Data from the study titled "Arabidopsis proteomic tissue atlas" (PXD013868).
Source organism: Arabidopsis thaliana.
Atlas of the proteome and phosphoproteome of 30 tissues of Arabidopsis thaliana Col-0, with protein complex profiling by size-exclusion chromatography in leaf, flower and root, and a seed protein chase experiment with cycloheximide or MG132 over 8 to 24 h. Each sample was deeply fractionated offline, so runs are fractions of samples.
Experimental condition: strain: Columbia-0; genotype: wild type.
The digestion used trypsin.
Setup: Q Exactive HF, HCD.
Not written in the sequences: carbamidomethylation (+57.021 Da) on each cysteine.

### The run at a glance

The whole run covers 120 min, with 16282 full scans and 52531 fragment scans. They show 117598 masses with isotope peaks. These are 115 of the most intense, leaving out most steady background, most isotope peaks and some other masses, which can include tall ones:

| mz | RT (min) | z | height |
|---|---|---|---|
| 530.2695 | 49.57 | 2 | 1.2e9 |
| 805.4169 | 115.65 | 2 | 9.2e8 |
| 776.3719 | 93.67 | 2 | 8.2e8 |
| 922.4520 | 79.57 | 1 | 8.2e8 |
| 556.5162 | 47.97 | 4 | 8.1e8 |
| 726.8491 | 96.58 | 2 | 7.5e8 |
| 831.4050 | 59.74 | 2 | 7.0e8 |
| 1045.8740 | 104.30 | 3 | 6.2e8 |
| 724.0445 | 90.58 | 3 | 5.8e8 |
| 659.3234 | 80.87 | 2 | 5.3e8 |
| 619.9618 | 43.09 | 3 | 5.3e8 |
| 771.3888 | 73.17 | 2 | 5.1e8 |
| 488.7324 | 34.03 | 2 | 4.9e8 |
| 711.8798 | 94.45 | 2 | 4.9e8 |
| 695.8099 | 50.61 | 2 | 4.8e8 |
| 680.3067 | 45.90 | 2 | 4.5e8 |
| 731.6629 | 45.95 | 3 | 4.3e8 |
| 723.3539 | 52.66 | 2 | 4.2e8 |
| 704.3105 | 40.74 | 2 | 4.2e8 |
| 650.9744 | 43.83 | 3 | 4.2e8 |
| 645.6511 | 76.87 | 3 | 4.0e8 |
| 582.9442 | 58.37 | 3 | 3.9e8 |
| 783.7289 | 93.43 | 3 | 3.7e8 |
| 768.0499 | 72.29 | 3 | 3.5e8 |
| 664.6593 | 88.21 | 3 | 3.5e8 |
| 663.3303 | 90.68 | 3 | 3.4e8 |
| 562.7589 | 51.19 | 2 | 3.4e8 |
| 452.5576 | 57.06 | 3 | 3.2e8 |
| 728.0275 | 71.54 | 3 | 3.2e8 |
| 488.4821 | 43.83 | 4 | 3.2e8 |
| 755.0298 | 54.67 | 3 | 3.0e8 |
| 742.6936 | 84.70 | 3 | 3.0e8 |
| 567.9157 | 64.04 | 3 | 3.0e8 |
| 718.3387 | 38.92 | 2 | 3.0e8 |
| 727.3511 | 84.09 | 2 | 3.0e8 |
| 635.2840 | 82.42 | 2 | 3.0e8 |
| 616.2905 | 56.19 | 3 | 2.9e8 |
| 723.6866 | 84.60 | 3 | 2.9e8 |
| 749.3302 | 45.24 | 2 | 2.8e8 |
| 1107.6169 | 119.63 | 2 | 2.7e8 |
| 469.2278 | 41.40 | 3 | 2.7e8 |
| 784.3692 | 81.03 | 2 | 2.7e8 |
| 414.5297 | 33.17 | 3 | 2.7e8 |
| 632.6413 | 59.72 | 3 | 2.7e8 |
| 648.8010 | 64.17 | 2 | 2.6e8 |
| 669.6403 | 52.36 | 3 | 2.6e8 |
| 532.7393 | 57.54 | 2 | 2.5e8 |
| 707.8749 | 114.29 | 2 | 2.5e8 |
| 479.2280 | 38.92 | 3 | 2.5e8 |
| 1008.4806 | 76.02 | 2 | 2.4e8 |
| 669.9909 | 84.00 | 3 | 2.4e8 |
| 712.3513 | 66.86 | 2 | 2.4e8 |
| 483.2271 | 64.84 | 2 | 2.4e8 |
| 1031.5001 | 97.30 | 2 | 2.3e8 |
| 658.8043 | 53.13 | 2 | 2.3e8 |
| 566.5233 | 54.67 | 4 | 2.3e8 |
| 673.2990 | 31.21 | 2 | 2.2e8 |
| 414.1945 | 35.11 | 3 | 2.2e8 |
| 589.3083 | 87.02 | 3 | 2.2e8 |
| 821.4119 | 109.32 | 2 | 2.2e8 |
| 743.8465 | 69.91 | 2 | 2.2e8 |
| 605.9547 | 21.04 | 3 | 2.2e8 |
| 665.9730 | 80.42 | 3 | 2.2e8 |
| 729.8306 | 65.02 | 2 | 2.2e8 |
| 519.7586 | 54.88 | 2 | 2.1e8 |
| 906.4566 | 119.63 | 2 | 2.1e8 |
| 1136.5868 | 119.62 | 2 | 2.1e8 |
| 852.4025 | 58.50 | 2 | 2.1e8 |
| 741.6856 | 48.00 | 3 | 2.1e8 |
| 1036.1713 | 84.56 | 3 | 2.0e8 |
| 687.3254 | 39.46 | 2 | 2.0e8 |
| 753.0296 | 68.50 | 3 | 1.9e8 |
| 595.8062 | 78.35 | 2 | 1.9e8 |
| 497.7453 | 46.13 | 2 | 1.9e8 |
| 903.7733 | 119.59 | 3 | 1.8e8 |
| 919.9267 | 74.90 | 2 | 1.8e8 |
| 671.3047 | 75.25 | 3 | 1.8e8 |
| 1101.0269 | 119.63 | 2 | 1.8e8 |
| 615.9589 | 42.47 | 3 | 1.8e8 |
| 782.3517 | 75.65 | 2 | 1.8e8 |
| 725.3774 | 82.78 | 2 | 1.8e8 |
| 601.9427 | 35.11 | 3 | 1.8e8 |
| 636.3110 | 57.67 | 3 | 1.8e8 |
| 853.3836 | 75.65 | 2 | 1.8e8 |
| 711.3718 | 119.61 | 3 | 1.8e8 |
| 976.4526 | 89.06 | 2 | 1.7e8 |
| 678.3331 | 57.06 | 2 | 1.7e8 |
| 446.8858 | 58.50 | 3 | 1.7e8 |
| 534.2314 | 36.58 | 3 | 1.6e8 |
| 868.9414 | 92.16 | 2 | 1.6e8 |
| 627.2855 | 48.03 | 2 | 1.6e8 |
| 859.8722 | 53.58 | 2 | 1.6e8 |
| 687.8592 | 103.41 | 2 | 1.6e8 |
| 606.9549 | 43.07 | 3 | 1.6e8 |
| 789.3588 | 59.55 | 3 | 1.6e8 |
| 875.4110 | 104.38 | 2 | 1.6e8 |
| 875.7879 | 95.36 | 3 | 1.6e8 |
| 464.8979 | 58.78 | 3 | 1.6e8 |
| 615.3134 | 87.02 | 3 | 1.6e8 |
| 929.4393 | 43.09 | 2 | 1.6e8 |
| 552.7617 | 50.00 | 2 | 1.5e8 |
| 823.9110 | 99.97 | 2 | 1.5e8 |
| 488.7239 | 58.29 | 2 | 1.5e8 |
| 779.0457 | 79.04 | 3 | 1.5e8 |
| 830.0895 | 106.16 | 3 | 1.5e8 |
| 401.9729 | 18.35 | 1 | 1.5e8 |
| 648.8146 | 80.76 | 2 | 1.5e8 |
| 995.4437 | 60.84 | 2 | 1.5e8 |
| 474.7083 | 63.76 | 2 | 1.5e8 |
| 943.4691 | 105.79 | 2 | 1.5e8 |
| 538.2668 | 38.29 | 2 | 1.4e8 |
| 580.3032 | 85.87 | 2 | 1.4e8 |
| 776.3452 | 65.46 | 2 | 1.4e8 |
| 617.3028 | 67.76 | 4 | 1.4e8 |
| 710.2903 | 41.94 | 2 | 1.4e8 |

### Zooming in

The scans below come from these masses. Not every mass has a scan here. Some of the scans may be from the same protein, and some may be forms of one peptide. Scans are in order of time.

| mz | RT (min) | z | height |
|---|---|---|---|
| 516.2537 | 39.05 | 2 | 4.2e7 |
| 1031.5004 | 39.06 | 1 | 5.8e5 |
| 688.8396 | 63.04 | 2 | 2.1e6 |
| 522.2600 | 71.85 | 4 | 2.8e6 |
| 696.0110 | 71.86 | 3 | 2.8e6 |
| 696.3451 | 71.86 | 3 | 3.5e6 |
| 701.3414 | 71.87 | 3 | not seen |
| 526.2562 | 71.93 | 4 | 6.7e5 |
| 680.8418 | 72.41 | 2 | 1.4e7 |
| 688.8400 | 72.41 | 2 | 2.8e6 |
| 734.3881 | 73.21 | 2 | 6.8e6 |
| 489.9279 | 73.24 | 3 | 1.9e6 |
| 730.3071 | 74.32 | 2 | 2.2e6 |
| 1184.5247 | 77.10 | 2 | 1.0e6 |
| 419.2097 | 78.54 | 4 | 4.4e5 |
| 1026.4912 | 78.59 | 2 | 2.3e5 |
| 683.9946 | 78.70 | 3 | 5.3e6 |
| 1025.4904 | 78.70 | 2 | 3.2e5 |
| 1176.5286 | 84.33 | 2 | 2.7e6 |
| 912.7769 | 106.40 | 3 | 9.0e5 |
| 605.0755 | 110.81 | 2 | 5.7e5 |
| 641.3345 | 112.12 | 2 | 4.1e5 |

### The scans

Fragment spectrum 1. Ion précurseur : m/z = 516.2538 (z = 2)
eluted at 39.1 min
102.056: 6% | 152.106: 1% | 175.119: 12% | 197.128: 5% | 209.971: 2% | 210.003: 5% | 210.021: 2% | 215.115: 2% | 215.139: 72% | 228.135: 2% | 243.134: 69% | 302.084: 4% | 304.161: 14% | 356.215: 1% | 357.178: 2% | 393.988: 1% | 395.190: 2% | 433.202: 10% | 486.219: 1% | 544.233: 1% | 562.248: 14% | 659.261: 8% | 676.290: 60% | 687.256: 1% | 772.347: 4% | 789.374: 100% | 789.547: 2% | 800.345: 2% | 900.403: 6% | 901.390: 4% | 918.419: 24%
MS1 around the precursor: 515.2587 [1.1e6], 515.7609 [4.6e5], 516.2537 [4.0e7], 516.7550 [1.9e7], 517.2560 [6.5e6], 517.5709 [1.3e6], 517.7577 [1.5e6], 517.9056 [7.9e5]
ID: LEINEEER - firm, 99%
Peak labels: y6 (789.374) | a2 (215.139) | b2 (243.134) | y5 (676.290) | y7 (918.419) | y4 (562.248) | y2 (304.161) | y1 (175.119) | y3 (433.202) | y5-NH3 (659.261) | imm. E (102.056) | y7-H2O (900.403) | y6-NH3 (772.347) | y7-NH3 (901.390) | internal IN (228.135) | y6^2+ (395.190) | internal EIN (357.178) | y4-H2O (544.233) | internal EINE (486.219) | b3 (356.215)

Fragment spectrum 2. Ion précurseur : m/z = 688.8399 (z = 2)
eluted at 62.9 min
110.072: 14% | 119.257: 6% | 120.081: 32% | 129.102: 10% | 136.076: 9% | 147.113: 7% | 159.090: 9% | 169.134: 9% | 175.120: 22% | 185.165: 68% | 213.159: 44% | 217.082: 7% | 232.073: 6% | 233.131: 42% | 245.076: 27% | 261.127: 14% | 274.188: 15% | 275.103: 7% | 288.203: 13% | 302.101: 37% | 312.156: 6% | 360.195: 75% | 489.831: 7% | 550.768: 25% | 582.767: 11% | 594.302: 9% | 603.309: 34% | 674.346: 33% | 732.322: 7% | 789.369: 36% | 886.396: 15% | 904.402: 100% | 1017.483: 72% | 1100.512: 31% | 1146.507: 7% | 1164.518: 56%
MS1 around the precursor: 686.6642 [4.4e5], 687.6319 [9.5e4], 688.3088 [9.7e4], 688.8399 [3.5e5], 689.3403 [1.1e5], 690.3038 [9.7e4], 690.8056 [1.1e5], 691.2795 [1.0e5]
ID: LVM[Oxidation]IDDAGEEIR - firm, 99%
Peak labels: y8 (904.402) | b3 (360.195) | y9 (1017.483) | a2 (185.165) | y10 (1164.518) | b2 (213.159) | internal M[Oxidation]I-CO (233.131) | y7 (789.369) | y5 (603.309) | y6 (674.346) | y10-CH4SO^2+ (550.768) | y1 (175.120) | y8-H2O (886.396) | internal M[Oxidation]I (261.127) | y2 (288.203) | y10^2+ (582.767) | y10-H2O (1146.507)

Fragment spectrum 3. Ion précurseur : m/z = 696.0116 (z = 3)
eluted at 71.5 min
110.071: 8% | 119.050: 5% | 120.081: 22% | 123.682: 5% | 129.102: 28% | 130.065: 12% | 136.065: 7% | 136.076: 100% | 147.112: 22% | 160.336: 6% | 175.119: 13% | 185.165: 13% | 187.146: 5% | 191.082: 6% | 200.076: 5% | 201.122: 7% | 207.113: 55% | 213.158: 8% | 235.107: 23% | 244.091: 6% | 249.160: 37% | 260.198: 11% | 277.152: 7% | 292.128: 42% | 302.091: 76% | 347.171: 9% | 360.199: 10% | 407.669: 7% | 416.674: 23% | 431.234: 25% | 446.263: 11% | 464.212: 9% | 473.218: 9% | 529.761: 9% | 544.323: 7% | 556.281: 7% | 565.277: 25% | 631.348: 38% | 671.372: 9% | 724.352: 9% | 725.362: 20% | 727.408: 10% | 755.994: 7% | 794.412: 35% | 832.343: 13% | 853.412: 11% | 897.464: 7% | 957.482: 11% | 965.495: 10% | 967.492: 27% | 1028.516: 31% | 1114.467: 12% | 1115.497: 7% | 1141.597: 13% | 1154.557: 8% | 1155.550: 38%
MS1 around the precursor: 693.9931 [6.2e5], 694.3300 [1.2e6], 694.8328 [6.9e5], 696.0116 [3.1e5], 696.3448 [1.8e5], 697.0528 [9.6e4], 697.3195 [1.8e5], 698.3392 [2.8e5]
ID: EMEHPAHILAYYSLAGQR - firm, 99%
Peak labels: imm. Y (136.076) | y6 (631.348) | y7 (794.412) | y9 (1028.516) | b10^2+ (565.277) | y4 (431.234) | b7^2+ (416.674) | b7 (832.343) | y1 (175.119) | y10 (1141.597) | y8 (957.482) | y3 (360.199) | b9^2+ (529.761) | b8-H2O^2+ (464.212) | b8^2+ (473.218) | imm. H (110.071) | b7-H2O^2+ (407.669) | y5 (544.323) | b10-H2O^2+ (556.281)

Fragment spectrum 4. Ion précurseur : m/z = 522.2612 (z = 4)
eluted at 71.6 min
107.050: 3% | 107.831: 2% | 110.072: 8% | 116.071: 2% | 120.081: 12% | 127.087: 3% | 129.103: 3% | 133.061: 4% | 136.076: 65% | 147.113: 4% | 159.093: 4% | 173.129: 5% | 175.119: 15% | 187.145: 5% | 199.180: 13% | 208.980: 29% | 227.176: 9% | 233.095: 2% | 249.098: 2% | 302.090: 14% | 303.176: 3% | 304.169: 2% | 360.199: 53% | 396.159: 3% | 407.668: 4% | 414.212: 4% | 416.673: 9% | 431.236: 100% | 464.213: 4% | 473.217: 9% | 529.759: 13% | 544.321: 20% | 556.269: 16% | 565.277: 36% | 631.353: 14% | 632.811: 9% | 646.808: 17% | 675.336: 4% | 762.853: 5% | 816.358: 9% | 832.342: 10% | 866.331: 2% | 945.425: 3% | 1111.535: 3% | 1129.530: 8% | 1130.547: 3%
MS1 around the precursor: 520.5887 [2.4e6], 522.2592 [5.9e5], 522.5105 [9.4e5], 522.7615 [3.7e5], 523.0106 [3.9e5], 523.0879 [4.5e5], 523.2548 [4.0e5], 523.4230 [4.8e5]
Same neutral mass as scan 3, at another charge and at about the same time. Shared peaks include scan 3's b8^2+, b9^2+, b10^2+, y1, y3, y4, y5 and y6.
ID: EMEHPAHILAYYSLAGQR - firm, 99%
Peak labels: y4 (431.236) | imm. Y (136.076) | y3 (360.199) | b10^2+ (565.277) | y5 (544.321) | b11^2+ (646.808) | b10-H2O^2+ (556.269) | y1 (175.119) | y6 (631.353) | internal IL-CO (199.180) | b9^2+ (529.759) | b7 (832.342) | b7^2+ (416.673) | internal IL (227.176) | b8^2+ (473.217) | imm. H (110.072) | b13-H2O^2+ (762.853) | y4-NH3 (414.212) | b7-H2O^2+ (407.668) | b8-H2O^2+ (464.213) | b8 (945.425) | b10-H2O (1111.535) | y2 (303.176) | a2 (233.095)

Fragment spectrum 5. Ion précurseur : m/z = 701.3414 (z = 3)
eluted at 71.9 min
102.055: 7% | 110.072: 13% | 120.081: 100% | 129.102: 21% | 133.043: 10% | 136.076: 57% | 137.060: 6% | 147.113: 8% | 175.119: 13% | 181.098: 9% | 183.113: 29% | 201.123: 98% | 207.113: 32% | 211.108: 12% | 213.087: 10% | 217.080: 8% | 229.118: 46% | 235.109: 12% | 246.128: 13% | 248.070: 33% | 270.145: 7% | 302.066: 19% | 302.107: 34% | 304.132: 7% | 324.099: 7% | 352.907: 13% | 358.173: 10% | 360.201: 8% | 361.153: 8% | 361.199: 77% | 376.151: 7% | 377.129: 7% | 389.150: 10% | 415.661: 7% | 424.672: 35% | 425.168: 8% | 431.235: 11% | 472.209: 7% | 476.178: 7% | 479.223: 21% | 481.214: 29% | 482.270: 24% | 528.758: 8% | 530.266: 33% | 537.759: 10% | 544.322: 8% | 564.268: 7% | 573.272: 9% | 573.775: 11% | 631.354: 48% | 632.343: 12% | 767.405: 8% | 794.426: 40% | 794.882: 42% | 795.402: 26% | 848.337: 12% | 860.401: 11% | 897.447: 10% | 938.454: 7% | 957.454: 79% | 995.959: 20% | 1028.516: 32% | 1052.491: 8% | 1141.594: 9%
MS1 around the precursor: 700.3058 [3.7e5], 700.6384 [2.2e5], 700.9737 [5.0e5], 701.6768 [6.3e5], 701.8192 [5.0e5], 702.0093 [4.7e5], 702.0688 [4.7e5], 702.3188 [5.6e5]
Compared with scan 4, this peptide measures about 15.99 Da heavier. Shared peaks include that scan's y1, y3, y4, y5 and y6. Shifted by that mass, divided by the ion's charge: scan 4's b7 to 848.337, b7^2+ to 424.672, b8^2+ to 481.214, b9^2+ to 537.759, b10^2+ to 573.272.
ID: EM[Oxidation]EHPAHILAYYSLAGQR - firm, 99%
Peak labels: imm. Y (136.076) | y6 (631.354) | y7 (794.426) | b7^2+ (424.672) | y9 (1028.516) | b8^2+ (481.214) | y1 (175.119) | imm. H (110.072) | b7 (848.337) | y4 (431.235) | b10^2+ isotope (573.775) | b2-CH4SO (213.087) | b9^2+ (537.759) | y10 (1141.594) | b10^2+ (573.272) | b9-H2O^2+ (528.758) | y5 (544.322) | y3 (360.201) | b7-H2O^2+ (415.661) | b10-H2O^2+ (564.268) | b8-H2O^2+ (472.209) | a1 (102.055)

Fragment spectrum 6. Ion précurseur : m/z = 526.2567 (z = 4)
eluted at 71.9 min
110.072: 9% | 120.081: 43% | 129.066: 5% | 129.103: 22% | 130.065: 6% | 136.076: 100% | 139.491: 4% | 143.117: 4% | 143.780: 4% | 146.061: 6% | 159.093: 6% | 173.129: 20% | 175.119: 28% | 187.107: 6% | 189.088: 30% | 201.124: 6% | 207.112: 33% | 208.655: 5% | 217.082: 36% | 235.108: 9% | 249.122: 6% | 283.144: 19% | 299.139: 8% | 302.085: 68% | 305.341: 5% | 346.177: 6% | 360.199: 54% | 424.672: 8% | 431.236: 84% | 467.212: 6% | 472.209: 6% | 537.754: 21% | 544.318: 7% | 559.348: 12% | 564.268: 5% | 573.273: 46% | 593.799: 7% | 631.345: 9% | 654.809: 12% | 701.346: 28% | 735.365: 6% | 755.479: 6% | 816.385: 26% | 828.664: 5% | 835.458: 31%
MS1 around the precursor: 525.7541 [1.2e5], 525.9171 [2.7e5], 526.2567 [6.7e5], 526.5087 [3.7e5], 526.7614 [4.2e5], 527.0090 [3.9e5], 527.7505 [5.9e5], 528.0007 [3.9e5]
The same neutral mass as scan 5, at another charge and at about the same time. Recurring here: that scan's b7^2+, b9^2+, b10^2+, y1, y3, y4, y5 and y6.
ID: EM[Oxidation]EHPAHILAYYSLAGQR - firm, 99%
Peak labels: imm. Y (136.076) | y4 (431.236) | y3 (360.199) | b10^2+ (573.273) | internal AY-CO (207.112) | y1 (175.119) | parent^3+ (701.346) | b9^2+ (537.754) | internal SL-CO (173.129) | b11^2+ (654.809) | imm. H (110.072) | internal AY (235.108) | y6 (631.345) | b7^2+ (424.672) | y5 (544.318) | b8-H2O^2+ (472.209) | internal SL (201.124) | b10-H2O^2+ (564.268) | internal AG (129.066)

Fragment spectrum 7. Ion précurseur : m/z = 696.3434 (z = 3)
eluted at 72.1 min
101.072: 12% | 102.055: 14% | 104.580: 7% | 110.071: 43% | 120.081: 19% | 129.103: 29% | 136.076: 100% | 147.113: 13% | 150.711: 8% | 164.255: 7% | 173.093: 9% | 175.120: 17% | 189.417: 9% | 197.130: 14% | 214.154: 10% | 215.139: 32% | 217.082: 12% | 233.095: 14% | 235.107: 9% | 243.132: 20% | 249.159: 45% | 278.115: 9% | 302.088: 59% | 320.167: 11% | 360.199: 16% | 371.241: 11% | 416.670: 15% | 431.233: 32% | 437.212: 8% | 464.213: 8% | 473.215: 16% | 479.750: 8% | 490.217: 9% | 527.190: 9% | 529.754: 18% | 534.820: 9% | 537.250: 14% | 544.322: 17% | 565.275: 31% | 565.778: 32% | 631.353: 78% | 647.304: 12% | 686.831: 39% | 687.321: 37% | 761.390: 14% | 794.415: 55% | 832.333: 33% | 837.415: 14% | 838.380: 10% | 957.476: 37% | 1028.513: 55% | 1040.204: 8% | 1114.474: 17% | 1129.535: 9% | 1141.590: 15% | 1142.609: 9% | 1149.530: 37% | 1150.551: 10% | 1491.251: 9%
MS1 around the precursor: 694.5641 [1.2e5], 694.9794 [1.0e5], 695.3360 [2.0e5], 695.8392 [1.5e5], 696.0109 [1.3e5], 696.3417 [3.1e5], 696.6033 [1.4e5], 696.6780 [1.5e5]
ID: EMEHPAHILAYYSLAGQR isolated at M+1 - firm, 99%
Peak labels: imm. Y (136.076) | y6 (631.353) | y9 (1028.513) | y7 (794.415) | imm. H (110.071) | y8 (957.476) | b7 (832.333) | b10^2+ isotope (565.778) | y4 (431.233) | b10^2+ (565.275) | b9^2+ (529.754) | y1 (175.120) | y5 (544.322) | b8^2+ (473.215) | y3 (360.199) | y10 (1141.590) | b7^2+ (416.670) | a2 (233.095) | a1 (102.055) | imm. Q (101.072) | b10 (1129.535) | internal AY (235.107) | b4 (527.190) | b8-H2O^2+ (464.213)

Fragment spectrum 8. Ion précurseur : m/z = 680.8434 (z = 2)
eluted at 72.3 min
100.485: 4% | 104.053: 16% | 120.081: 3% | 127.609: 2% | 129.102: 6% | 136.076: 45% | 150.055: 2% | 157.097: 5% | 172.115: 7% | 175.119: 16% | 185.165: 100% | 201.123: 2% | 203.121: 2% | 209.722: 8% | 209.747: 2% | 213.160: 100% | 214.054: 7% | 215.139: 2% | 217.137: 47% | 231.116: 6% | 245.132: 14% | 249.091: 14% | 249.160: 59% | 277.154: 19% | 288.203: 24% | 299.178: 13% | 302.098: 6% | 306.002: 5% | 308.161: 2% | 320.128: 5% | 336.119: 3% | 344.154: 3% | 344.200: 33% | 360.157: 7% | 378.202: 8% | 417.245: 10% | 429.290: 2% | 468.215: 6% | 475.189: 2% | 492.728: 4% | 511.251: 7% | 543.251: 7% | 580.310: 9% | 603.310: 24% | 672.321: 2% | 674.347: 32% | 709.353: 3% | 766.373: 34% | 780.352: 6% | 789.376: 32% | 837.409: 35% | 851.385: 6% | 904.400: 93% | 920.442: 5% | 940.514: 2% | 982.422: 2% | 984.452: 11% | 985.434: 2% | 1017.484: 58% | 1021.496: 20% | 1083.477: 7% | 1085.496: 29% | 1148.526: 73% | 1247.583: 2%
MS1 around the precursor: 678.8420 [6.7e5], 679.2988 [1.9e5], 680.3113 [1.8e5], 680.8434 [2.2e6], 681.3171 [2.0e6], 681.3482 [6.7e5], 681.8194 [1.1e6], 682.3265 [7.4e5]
Relative to scan 2, this peptide measures about 15.99 Da lighter. Recurring here: that scan's b2, y1, y2, y5, y6, y7, y8 and y9. Moved by the same mass: scan 2's b3 to 344.200, y10 to 1148.526.
ID: LVMIDDAGEEIR - firm, 99%
Peak labels: a2 (185.165) | b2 (213.160) | y8 (904.400) | y10 (1148.526) | y9 (1017.484) | internal MI-CO (217.137) | b3 (344.200) | y6 (674.347) | y7 (789.376) | y2 (288.203) | y5 (603.310) | imm. M (104.053) | y1 (175.119) | internal MI (245.132) | y3 (417.245) | internal MID (360.157) | internal DDA (302.098) | internal VM (231.116) | internal VM-CO (203.121) | internal MIDD (475.189) | y11 (1247.583)
Probably co-isolated: YITM[Oxidation]AGEYELR [z=2] - b2 (277.154) | b3 (378.202) | y4 (580.310) | y5 (709.353) | y6 (766.373) | y7 (837.409) | y9 (1085.496)

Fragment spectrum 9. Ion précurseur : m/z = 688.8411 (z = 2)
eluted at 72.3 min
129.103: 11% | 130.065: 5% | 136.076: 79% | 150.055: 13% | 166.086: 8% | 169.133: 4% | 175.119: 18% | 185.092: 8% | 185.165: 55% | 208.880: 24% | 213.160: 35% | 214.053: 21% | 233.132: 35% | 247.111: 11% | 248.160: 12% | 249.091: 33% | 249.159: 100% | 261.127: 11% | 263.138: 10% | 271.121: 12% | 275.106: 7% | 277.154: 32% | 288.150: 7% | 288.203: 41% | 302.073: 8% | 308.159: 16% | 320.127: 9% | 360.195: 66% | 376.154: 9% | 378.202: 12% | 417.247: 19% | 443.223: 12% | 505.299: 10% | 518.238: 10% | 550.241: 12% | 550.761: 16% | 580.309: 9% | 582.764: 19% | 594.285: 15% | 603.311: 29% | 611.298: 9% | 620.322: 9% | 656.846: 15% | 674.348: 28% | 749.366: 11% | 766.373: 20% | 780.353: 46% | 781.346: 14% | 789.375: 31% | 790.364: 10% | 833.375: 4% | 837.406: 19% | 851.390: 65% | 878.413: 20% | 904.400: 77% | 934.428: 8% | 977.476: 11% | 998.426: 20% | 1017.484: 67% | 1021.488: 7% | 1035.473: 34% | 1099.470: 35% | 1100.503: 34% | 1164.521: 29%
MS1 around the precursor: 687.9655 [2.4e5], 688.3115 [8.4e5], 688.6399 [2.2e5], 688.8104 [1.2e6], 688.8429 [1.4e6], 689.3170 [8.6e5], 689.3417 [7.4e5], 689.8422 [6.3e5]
Same precursor as scan 2, but 9 min later. Recurring here: that scan's y2, y5, y6, y7, y8, y9, y10 and y10^2+.
ID: LVM[Oxidation]IDDAGEEIR - firm, 99%
Peak labels: y8 (904.400) | y9 (1017.484) | b3 (360.195) | a2 (185.165) | y2 (288.203) | b2 (213.160) | y7 (789.375) | y10 (1164.521) | y5 (603.311) | y6 (674.348) | y3 (417.247) | y10^2+ (582.764) | y1 (175.119) | y10-CH4SO^2+ (550.761) | parent-CH4SO^2+ (656.846) | internal M[Oxidation]ID (376.154)

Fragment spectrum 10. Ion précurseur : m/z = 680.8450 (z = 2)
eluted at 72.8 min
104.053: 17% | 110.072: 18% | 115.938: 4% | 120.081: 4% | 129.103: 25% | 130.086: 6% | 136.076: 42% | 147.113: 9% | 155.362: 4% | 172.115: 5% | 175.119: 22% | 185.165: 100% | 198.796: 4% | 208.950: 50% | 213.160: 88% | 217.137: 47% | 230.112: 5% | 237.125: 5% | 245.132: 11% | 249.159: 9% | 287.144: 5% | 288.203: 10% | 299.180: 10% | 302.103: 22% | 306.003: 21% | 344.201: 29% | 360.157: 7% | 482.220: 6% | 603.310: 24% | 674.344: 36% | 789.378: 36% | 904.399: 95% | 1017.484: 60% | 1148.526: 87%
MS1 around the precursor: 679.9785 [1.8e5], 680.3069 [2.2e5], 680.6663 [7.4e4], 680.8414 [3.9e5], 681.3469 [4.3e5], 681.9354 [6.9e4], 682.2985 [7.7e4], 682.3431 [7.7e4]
Same precursor as scan 8. The peaks in common include scan 8's y1, y2, y5, y6, y7, y8, y9 and y10.
ID: LVMIDDAGEEIR - firm, 99%
Peak labels: a2 (185.165) | y8 (904.399) | b2 (213.160) | y10 (1148.526) | y9 (1017.484) | internal MI-CO (217.137) | y6 (674.344) | y7 (789.378) | b3 (344.201) | y5 (603.310) | y1 (175.119) | imm. M (104.053) | internal MI (245.132) | y2 (288.203) | internal MID (360.157)

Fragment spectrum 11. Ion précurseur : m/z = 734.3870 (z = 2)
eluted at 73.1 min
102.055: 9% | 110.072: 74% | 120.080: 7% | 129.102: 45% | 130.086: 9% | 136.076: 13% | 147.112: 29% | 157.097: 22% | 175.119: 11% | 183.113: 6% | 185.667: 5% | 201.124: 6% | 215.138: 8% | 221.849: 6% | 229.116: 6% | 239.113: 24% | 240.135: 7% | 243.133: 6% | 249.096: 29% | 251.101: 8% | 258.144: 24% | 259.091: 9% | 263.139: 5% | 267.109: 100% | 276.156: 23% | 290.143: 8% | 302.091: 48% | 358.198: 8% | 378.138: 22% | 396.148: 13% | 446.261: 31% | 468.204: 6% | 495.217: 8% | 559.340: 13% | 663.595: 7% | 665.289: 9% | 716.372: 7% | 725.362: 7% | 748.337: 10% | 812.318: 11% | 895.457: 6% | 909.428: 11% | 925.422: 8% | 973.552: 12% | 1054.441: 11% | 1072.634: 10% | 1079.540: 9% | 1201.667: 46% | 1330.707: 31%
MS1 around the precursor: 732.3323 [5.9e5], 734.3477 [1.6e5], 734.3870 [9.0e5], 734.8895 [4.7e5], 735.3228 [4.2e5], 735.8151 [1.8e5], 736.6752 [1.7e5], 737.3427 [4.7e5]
ID: HEEVTELALGLEK - firm, 99%
Peak labels: b2 (267.109) | imm. H (110.072) | y11 (1201.667) | y1-H2O (129.102) | y4 (446.261) | y12 (1330.707) | b2-H2O (249.096) | y1 (147.112) | y2-H2O (258.144) | a2 (239.113) | y2 (276.156) | b3-H2O (378.138) | b3 (396.148) | y5 (559.340) | y9 (973.552) | b8 (909.428) | y10 (1072.634) | imm. E (102.055) | y1-NH3 (130.086) | internal EE (259.091) | b10 (1079.540) | b4 (495.217) | internal EL-CO (215.138) | internal VT-H2O (183.113) | internal EL (243.133) | internal EV (229.116) | internal VT (201.124)

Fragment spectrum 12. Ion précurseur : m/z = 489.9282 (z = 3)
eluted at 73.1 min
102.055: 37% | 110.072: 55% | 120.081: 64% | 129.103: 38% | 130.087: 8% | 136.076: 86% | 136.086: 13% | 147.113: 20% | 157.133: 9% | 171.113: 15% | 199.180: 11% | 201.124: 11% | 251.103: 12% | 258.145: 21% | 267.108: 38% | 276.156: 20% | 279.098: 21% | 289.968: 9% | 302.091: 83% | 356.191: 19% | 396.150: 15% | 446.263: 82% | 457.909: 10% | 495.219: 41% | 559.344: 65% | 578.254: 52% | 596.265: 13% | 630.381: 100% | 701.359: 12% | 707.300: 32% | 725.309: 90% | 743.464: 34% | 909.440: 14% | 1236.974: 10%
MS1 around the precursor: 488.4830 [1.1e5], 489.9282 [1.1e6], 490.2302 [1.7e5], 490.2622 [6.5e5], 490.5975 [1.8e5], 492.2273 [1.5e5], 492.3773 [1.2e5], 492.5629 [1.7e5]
The same neutral mass as scan 11, in a different charge state and at about the same time. The peaks in common include that scan's b2, b3, b4, y1, y2, y4 and y5.
ID: HEEVTELALGLEK - firm, 99%
Peak labels: y6 (630.381) | b6 (725.309) | y4 (446.263) | y5 (559.344) | imm. H (110.072) | b5-H2O (578.254) | b4 (495.219) | y1-H2O (129.103) | b2 (267.108) | imm. E (102.055) | y7 (743.464) | b6-H2O (707.300) | y2-H2O (258.145) | y2 (276.156) | y1 (147.113) | b3 (396.150) | internal LG (171.113) | b5 (596.265) | internal VT (201.124) | y1-NH3 (130.087)

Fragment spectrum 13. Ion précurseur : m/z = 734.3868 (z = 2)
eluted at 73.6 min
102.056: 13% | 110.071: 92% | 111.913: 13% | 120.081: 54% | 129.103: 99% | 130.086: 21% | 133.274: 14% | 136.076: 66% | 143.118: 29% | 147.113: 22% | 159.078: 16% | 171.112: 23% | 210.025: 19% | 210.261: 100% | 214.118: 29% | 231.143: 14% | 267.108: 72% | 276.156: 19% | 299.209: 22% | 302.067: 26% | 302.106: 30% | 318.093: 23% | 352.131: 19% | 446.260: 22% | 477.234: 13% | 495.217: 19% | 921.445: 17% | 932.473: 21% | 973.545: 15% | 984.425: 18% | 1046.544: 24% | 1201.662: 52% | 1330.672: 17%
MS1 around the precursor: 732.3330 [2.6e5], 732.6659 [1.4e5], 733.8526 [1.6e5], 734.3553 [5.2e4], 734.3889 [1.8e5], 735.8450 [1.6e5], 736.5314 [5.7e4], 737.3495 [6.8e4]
The same precursor as scan 11. The peaks in common include scan 11's b2, b4, y1, y2, y4, y9 and y11.
ID: HEEVTELALGLEK - good, 90%
Peak labels: y1-H2O (129.103) | imm. H (110.071) | b2 (267.108) | y11 (1201.662) | y4 (446.260) | y1 (147.113) | y1-NH3 (130.086) | b4 (495.217) | y2 (276.156) | y9 (973.545) | imm. E (102.056)

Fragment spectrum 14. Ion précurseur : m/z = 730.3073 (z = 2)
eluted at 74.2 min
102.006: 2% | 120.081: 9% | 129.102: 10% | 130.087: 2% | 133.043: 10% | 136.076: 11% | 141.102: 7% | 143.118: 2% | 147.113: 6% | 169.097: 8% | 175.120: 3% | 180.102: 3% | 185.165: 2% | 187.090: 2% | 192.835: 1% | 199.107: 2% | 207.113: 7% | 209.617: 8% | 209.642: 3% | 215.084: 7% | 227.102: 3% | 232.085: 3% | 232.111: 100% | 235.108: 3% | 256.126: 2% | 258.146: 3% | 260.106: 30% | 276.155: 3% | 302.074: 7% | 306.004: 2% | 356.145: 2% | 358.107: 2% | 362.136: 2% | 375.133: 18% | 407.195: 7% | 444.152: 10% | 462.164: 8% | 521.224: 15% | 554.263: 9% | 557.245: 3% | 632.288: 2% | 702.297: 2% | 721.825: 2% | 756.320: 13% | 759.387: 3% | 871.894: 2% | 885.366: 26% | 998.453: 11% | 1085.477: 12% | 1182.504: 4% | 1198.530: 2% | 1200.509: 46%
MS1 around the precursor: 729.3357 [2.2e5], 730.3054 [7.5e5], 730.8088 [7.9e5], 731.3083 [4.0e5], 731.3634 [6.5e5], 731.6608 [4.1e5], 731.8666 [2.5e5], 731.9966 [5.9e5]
ID: CVDSIESDFMEK - firm, 99%
Peak labels: a2 (232.111) | y10 (1200.509) | b2 (260.106) | y7 (885.366) | b3 (375.133) | y6 (756.320) | y9 (1085.477) | y8 (998.453) | y1-H2O (129.102) | b4-H2O (444.152) | a1 (133.043) | imm. F (120.081) | y4 (554.263) | b4 (462.164) | y3 (407.195) | y1 (147.113) | y10-H2O (1182.504) | y2-H2O (258.146) | y2 (276.155) | y1-NH3 (130.087)

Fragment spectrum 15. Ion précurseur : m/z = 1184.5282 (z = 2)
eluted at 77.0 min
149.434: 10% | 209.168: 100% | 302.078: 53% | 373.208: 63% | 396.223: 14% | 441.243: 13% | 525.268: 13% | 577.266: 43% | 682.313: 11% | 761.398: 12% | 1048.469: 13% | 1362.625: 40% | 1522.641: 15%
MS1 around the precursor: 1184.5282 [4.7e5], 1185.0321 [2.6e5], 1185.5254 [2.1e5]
ID: AAANLEEFCGGSLNEDIGM[Oxidation]PEK - good, 90%
Peak labels: y3 (373.208) | y5 (577.266) | y13 (1362.625) | y14 (1522.641) | b5 (441.243) | y9 (1048.469) | b7-NH3 (682.313)

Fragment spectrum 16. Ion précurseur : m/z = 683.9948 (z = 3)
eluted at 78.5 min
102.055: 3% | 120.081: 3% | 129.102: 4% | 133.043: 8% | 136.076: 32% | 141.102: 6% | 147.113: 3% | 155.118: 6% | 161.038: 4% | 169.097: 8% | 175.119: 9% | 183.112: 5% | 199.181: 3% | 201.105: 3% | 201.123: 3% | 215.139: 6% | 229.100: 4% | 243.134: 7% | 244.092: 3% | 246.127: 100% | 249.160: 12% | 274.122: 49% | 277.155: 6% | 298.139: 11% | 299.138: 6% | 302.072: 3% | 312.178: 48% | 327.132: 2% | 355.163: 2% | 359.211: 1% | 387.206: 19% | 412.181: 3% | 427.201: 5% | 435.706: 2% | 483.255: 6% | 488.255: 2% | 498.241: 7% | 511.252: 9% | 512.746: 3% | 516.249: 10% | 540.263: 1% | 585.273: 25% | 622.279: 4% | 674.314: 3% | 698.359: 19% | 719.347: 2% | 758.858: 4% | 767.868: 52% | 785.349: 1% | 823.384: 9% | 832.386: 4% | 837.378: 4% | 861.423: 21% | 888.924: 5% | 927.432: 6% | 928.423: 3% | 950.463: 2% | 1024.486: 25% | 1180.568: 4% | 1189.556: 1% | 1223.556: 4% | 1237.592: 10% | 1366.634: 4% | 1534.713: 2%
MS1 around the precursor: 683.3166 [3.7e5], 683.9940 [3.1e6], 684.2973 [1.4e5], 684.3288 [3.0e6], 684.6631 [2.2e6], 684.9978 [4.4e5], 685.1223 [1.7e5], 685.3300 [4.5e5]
ID: CILEPAEGGVYYLSADHR - firm, 99%
Peak labels: a2 (246.127) | y14^2+ (767.868) | b2 (274.122) | y2 (312.178) | imm. Y (136.076) | y8 (1024.486) | y5 (585.273) | y7 (861.423) | y6 (698.359) | b3 (387.206) | internal YL-CO (249.160) | internal EPA (298.139) | y11 (1237.592) | b4 (516.249) | internal PAEGGV (511.252) | y15-H2O^2+ (823.384) | y1 (175.119) | internal PA (169.097) | a1 (133.043) | internal LE (243.134) | y4 (498.241) | internal YL (277.155) | internal PA-CO (141.102) | b9 (927.432) | internal LE-CO (215.139) | internal YY-CO (299.138) | y3 (427.201) | y16^2+ (888.924) | internal LS-H2O (183.112) | y10 (1180.568) | y15^2+ (832.386) | y12 (1366.634) | y14-H2O^2+ (758.858) | internal PAEGG (412.181) | y8^2+ (512.746) | imm. E (102.055) | internal EGG (244.092) | internal LS (201.123) | internal PAEG (355.163) | y13^2+ (719.347) | y14 (1534.713) | a4 (488.255) | internal YY (327.132) | b11 (1189.556) | a3 (359.211)

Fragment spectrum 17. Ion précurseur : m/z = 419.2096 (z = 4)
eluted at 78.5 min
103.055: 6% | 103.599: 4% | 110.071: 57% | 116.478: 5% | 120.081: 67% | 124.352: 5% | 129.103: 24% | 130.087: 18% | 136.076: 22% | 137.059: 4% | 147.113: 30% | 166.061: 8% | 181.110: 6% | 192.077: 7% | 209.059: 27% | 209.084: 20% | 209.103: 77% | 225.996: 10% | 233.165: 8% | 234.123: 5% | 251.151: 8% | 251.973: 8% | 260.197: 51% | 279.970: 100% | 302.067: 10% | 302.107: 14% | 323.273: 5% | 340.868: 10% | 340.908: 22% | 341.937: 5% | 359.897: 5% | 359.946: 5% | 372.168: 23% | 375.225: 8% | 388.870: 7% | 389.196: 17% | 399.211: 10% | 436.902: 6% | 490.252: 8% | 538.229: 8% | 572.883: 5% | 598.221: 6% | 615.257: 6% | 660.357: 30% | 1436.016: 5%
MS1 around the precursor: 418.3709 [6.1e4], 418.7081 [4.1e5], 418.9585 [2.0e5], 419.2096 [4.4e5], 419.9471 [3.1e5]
ID: AHYQDFIHAVDDLK isolated at M+2 - firm, 99%
Peak labels: b2 (209.103) | imm. F (120.081) | imm. H (110.071) | y2 (260.197) | y1 (147.113) | y6 (660.357) | y1-H2O (129.103) | b3 (372.168) | imm. Y (136.076) | y1-NH3 (130.087) | y7^2+ (399.211) | internal IH (251.151) | y4 (490.252) | y3 (375.225) | b5-NH3 (598.221) | a2 (181.110) | b5 (615.257)

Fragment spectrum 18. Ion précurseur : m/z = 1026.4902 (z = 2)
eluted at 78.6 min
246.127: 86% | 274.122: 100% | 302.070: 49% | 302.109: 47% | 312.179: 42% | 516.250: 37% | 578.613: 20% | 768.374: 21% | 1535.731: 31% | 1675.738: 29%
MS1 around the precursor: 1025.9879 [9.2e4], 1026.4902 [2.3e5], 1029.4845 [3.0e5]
ID: CILEPAEGGVYYLSADHR isolated at M+2 - tentative, 60% or anything else - tentative, 40%
Peak labels: b2 (274.122) | a2 (246.127) | y2 (312.179) | b4 (516.250)

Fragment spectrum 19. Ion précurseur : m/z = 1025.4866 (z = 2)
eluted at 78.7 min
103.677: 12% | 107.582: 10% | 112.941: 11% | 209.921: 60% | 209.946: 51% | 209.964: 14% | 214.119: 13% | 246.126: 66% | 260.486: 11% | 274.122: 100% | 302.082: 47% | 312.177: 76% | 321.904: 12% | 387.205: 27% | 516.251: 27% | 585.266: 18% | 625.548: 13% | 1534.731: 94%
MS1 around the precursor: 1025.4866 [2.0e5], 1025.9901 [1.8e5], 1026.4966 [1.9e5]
The same neutral mass as scan 16, in a different charge state and at about the same time. The peaks in common include scan 16's b2, b3, b4, y2, y5 and y14.
ID: CILEPAEGGVYYLSADHR - good, 90%
Peak labels: b2 (274.122) | y14 (1534.731) | y2 (312.177) | a2 (246.126) | b3 (387.205) | b4 (516.251) | y5 (585.266) | internal GGV (214.119)

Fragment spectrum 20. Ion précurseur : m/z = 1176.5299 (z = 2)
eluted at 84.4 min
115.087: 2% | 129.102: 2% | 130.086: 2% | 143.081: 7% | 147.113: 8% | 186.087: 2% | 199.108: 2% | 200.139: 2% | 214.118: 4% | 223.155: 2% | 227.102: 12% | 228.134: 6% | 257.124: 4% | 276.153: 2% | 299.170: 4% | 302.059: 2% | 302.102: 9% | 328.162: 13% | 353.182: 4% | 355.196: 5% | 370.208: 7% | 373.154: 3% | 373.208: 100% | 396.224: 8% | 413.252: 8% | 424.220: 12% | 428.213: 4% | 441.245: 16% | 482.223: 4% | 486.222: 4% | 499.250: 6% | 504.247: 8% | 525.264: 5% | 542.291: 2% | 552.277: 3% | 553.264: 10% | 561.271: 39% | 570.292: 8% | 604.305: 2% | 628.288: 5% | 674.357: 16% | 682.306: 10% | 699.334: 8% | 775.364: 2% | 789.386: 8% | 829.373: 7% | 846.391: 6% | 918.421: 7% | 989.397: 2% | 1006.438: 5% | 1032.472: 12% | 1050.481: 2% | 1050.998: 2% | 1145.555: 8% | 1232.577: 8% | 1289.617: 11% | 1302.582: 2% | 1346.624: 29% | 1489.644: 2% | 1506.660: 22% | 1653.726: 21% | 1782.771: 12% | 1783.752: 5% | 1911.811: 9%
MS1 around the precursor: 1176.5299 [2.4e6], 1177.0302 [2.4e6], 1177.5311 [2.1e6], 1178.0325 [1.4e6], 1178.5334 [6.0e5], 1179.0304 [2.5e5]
Against scan 15, the neutral mass is about 16.00 Da lighter. Recurring here: scan 15's b5 and y3. Moved by the same mass: that scan's y5 to 561.271, y9 to 1032.472, y13 to 1346.624, y14 to 1506.660.
ID: AAANLEEFCGGSLNEDIGMPEK - firm, 99%
Peak labels: y3 (373.208) | y5 (561.271) | y13 (1346.624) | y14 (1506.660) | y15 (1653.726) | y6 (674.357) | b5 (441.245) | b4 (328.162) | y16 (1782.771) | y9 (1032.472) | internal PE (227.102) | b5-NH3 (424.220) | y12 (1289.617) | b7-NH3 (682.306) | b6-NH3 (553.264) | y17 (1911.811) | y11 (1232.577) | a5 (413.252) | y7 (789.386) | b7 (699.334) | y4 (504.247) | y1 (147.113) | y10 (1145.555) | b6 (570.292) | y8 (918.421) | b8-NH3 (829.373) | internal AANL (370.208) | b2 (143.081) | b8 (846.391) | internal NL (228.134) | y3-H2O (355.196) | b9 (1006.438) | internal AAN (257.124) | internal ANL (299.170) | internal NLEE (486.222) | b3 (214.118) | internal ANLE (428.213) | b6-H2O (552.277) | a6 (542.291) | y2 (276.153) | internal AN (186.087) | y1-H2O (129.102) | a2 (115.087) | internal NL-CO (200.139) | y14-NH3 (1489.644) | y1-NH3 (130.086) | b9-NH3 (989.397) | internal PE-CO (199.108) | b13-H2O (1302.582)

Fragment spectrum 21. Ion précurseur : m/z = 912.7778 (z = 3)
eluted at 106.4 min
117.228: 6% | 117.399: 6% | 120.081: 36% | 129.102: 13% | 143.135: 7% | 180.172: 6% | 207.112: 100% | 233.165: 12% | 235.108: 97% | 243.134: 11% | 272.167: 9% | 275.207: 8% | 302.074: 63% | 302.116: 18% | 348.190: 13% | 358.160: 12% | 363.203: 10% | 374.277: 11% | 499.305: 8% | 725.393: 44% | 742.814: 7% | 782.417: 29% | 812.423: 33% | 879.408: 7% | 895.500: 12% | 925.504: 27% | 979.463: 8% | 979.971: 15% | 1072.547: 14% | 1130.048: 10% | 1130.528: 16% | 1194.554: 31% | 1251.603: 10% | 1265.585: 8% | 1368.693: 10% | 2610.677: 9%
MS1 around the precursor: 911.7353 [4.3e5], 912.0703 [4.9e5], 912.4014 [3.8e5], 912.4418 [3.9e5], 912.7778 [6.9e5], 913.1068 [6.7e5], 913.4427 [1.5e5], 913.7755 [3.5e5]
ID: SFIEDSVSFMSHGGQLDFYDVVKK isolated at M+1 - good, 90%
Peak labels: a2 (207.112) | b2 (235.108) | imm. F (120.081) | y21^2+ (1194.554) | y17^2+ isotope (979.971) | y19^2+ (1072.547) | b3 (348.190) | y1-H2O (129.102) | internal IED (358.160) | internal IE (243.134) | y3 (374.277) | y20^2+ (1130.048) | y12 (1368.693) | y17^2+ (979.463) | y2 (275.207)

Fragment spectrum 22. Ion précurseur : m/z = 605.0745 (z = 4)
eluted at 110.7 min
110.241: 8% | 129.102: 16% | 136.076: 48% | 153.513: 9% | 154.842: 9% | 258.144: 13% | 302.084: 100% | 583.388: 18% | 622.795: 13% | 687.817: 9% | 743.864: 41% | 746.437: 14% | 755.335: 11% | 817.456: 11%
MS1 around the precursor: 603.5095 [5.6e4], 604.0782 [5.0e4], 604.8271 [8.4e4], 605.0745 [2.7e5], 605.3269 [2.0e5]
ID: KLDLLYALLETEDHCTLIQK isolated at M+1 - tentative, 60% or anything else - tentative, 40%
Peak labels: imm. Y (136.076) | y12^2+ (743.864) | b5 (583.388) | y1-H2O (129.102) | b6 (746.437) | y10^2+ (622.795) | y2-NH3 (258.144)

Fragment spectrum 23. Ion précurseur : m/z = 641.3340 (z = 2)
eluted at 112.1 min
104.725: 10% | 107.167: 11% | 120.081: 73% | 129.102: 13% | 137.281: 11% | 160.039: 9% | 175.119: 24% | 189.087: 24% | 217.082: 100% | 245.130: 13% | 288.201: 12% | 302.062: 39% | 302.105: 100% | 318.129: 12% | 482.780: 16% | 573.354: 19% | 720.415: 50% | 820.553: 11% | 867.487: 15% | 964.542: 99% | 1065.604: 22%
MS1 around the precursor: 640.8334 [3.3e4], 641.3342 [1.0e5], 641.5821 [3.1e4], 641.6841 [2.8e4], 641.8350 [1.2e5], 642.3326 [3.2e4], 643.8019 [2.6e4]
ID: SETPFFWVLR - firm, 99%
Peak labels: b2 (217.082) | y7 (964.542) | imm. F (120.081) | y5 (720.415) | a2 (189.087) | y1 (175.119) | y8 (1065.604) | y4 (573.354) | y7^2+ (482.780) | y6 (867.487) | internal PF (245.130) | b3 (318.129) | y2 (288.201)

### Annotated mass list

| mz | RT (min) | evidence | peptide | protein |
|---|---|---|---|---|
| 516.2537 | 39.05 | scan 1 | LEINEEER | At1g47380 |
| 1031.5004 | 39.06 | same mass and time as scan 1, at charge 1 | LEINEEER | At1g47380 |
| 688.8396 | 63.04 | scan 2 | LVM[Oxidation]IDDAGEEIR | UGT91C1 |
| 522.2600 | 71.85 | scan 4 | EMEHPAHILAYYSLAGQR | COI1 |
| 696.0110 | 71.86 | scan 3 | EMEHPAHILAYYSLAGQR | COI1 |
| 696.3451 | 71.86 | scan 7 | EMEHPAHILAYYSLAGQR isolated at M+1 | COI1 |
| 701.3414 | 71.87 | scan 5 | EM[Oxidation]EHPAHILAYYSLAGQR | COI1 |
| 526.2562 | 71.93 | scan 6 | EM[Oxidation]EHPAHILAYYSLAGQR | COI1 |
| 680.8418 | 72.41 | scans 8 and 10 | LVMIDDAGEEIR | UGT91C1 |
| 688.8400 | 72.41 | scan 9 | LVM[Oxidation]IDDAGEEIR | UGT91C1 |
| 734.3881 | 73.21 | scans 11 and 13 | HEEVTELALGLEK | UGT91C1 |
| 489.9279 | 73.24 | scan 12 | HEEVTELALGLEK | UGT91C1 |
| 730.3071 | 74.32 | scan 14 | CVDSIESDFMEK | SEC15B |
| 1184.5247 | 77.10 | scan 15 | AAANLEEFCGGSLNEDIGM[Oxidation]PEK | COI1 |
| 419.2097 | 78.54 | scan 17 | AHYQDFIHAVDDLK isolated at M+2 | SEC15B |
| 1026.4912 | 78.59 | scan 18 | CILEPAEGGVYYLSADHR isolated at M+2 (uncertain) | At1g47380, if the peptide is right |
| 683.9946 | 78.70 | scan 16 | CILEPAEGGVYYLSADHR | At1g47380 |
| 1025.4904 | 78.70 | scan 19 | CILEPAEGGVYYLSADHR | At1g47380 |
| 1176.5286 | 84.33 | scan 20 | AAANLEEFCGGSLNEDIGMPEK | COI1 |
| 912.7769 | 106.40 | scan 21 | SFIEDSVSFMSHGGQLDFYDVVKK isolated at M+1 | SEC15B |
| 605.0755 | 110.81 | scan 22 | KLDLLYALLETEDHCTLIQK isolated at M+1 (uncertain) | COI1, if the peptide is right |
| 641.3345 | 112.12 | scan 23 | SETPFFWVLR | UGT91C1 |

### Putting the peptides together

- Scans 1, 16 and 19: 2 peptides of Probable protein phosphatase 2C 12 (At1g47380, Q9FX08). These scans cover residues 151-176 of its 428 residues. Scan 18 may belong here too.
- Scans 2, 8, 9, 10, 11, 12, 13 and 23: 3 peptides of UDP-glycosyltransferase 91C1 (UGT91C1, Q9LTA3). These scans cover residues 289-311 and 413-424 of its 460 residues.
- Scans 3, 4, 5, 6, 7, 15 and 20: 2 peptides of Coronatine-insensitive protein 1 (COI1, O04197). These scans cover residues 241-262 and 561-578 of its 592 residues. Scan 22 may belong here too.
- Scans 14, 17 and 21: 3 peptides of Exocyst complex component SEC15B (SEC15B, F4JHH5). These scans cover residues 77-90, 169-180 and 484-507 of its 787 residues.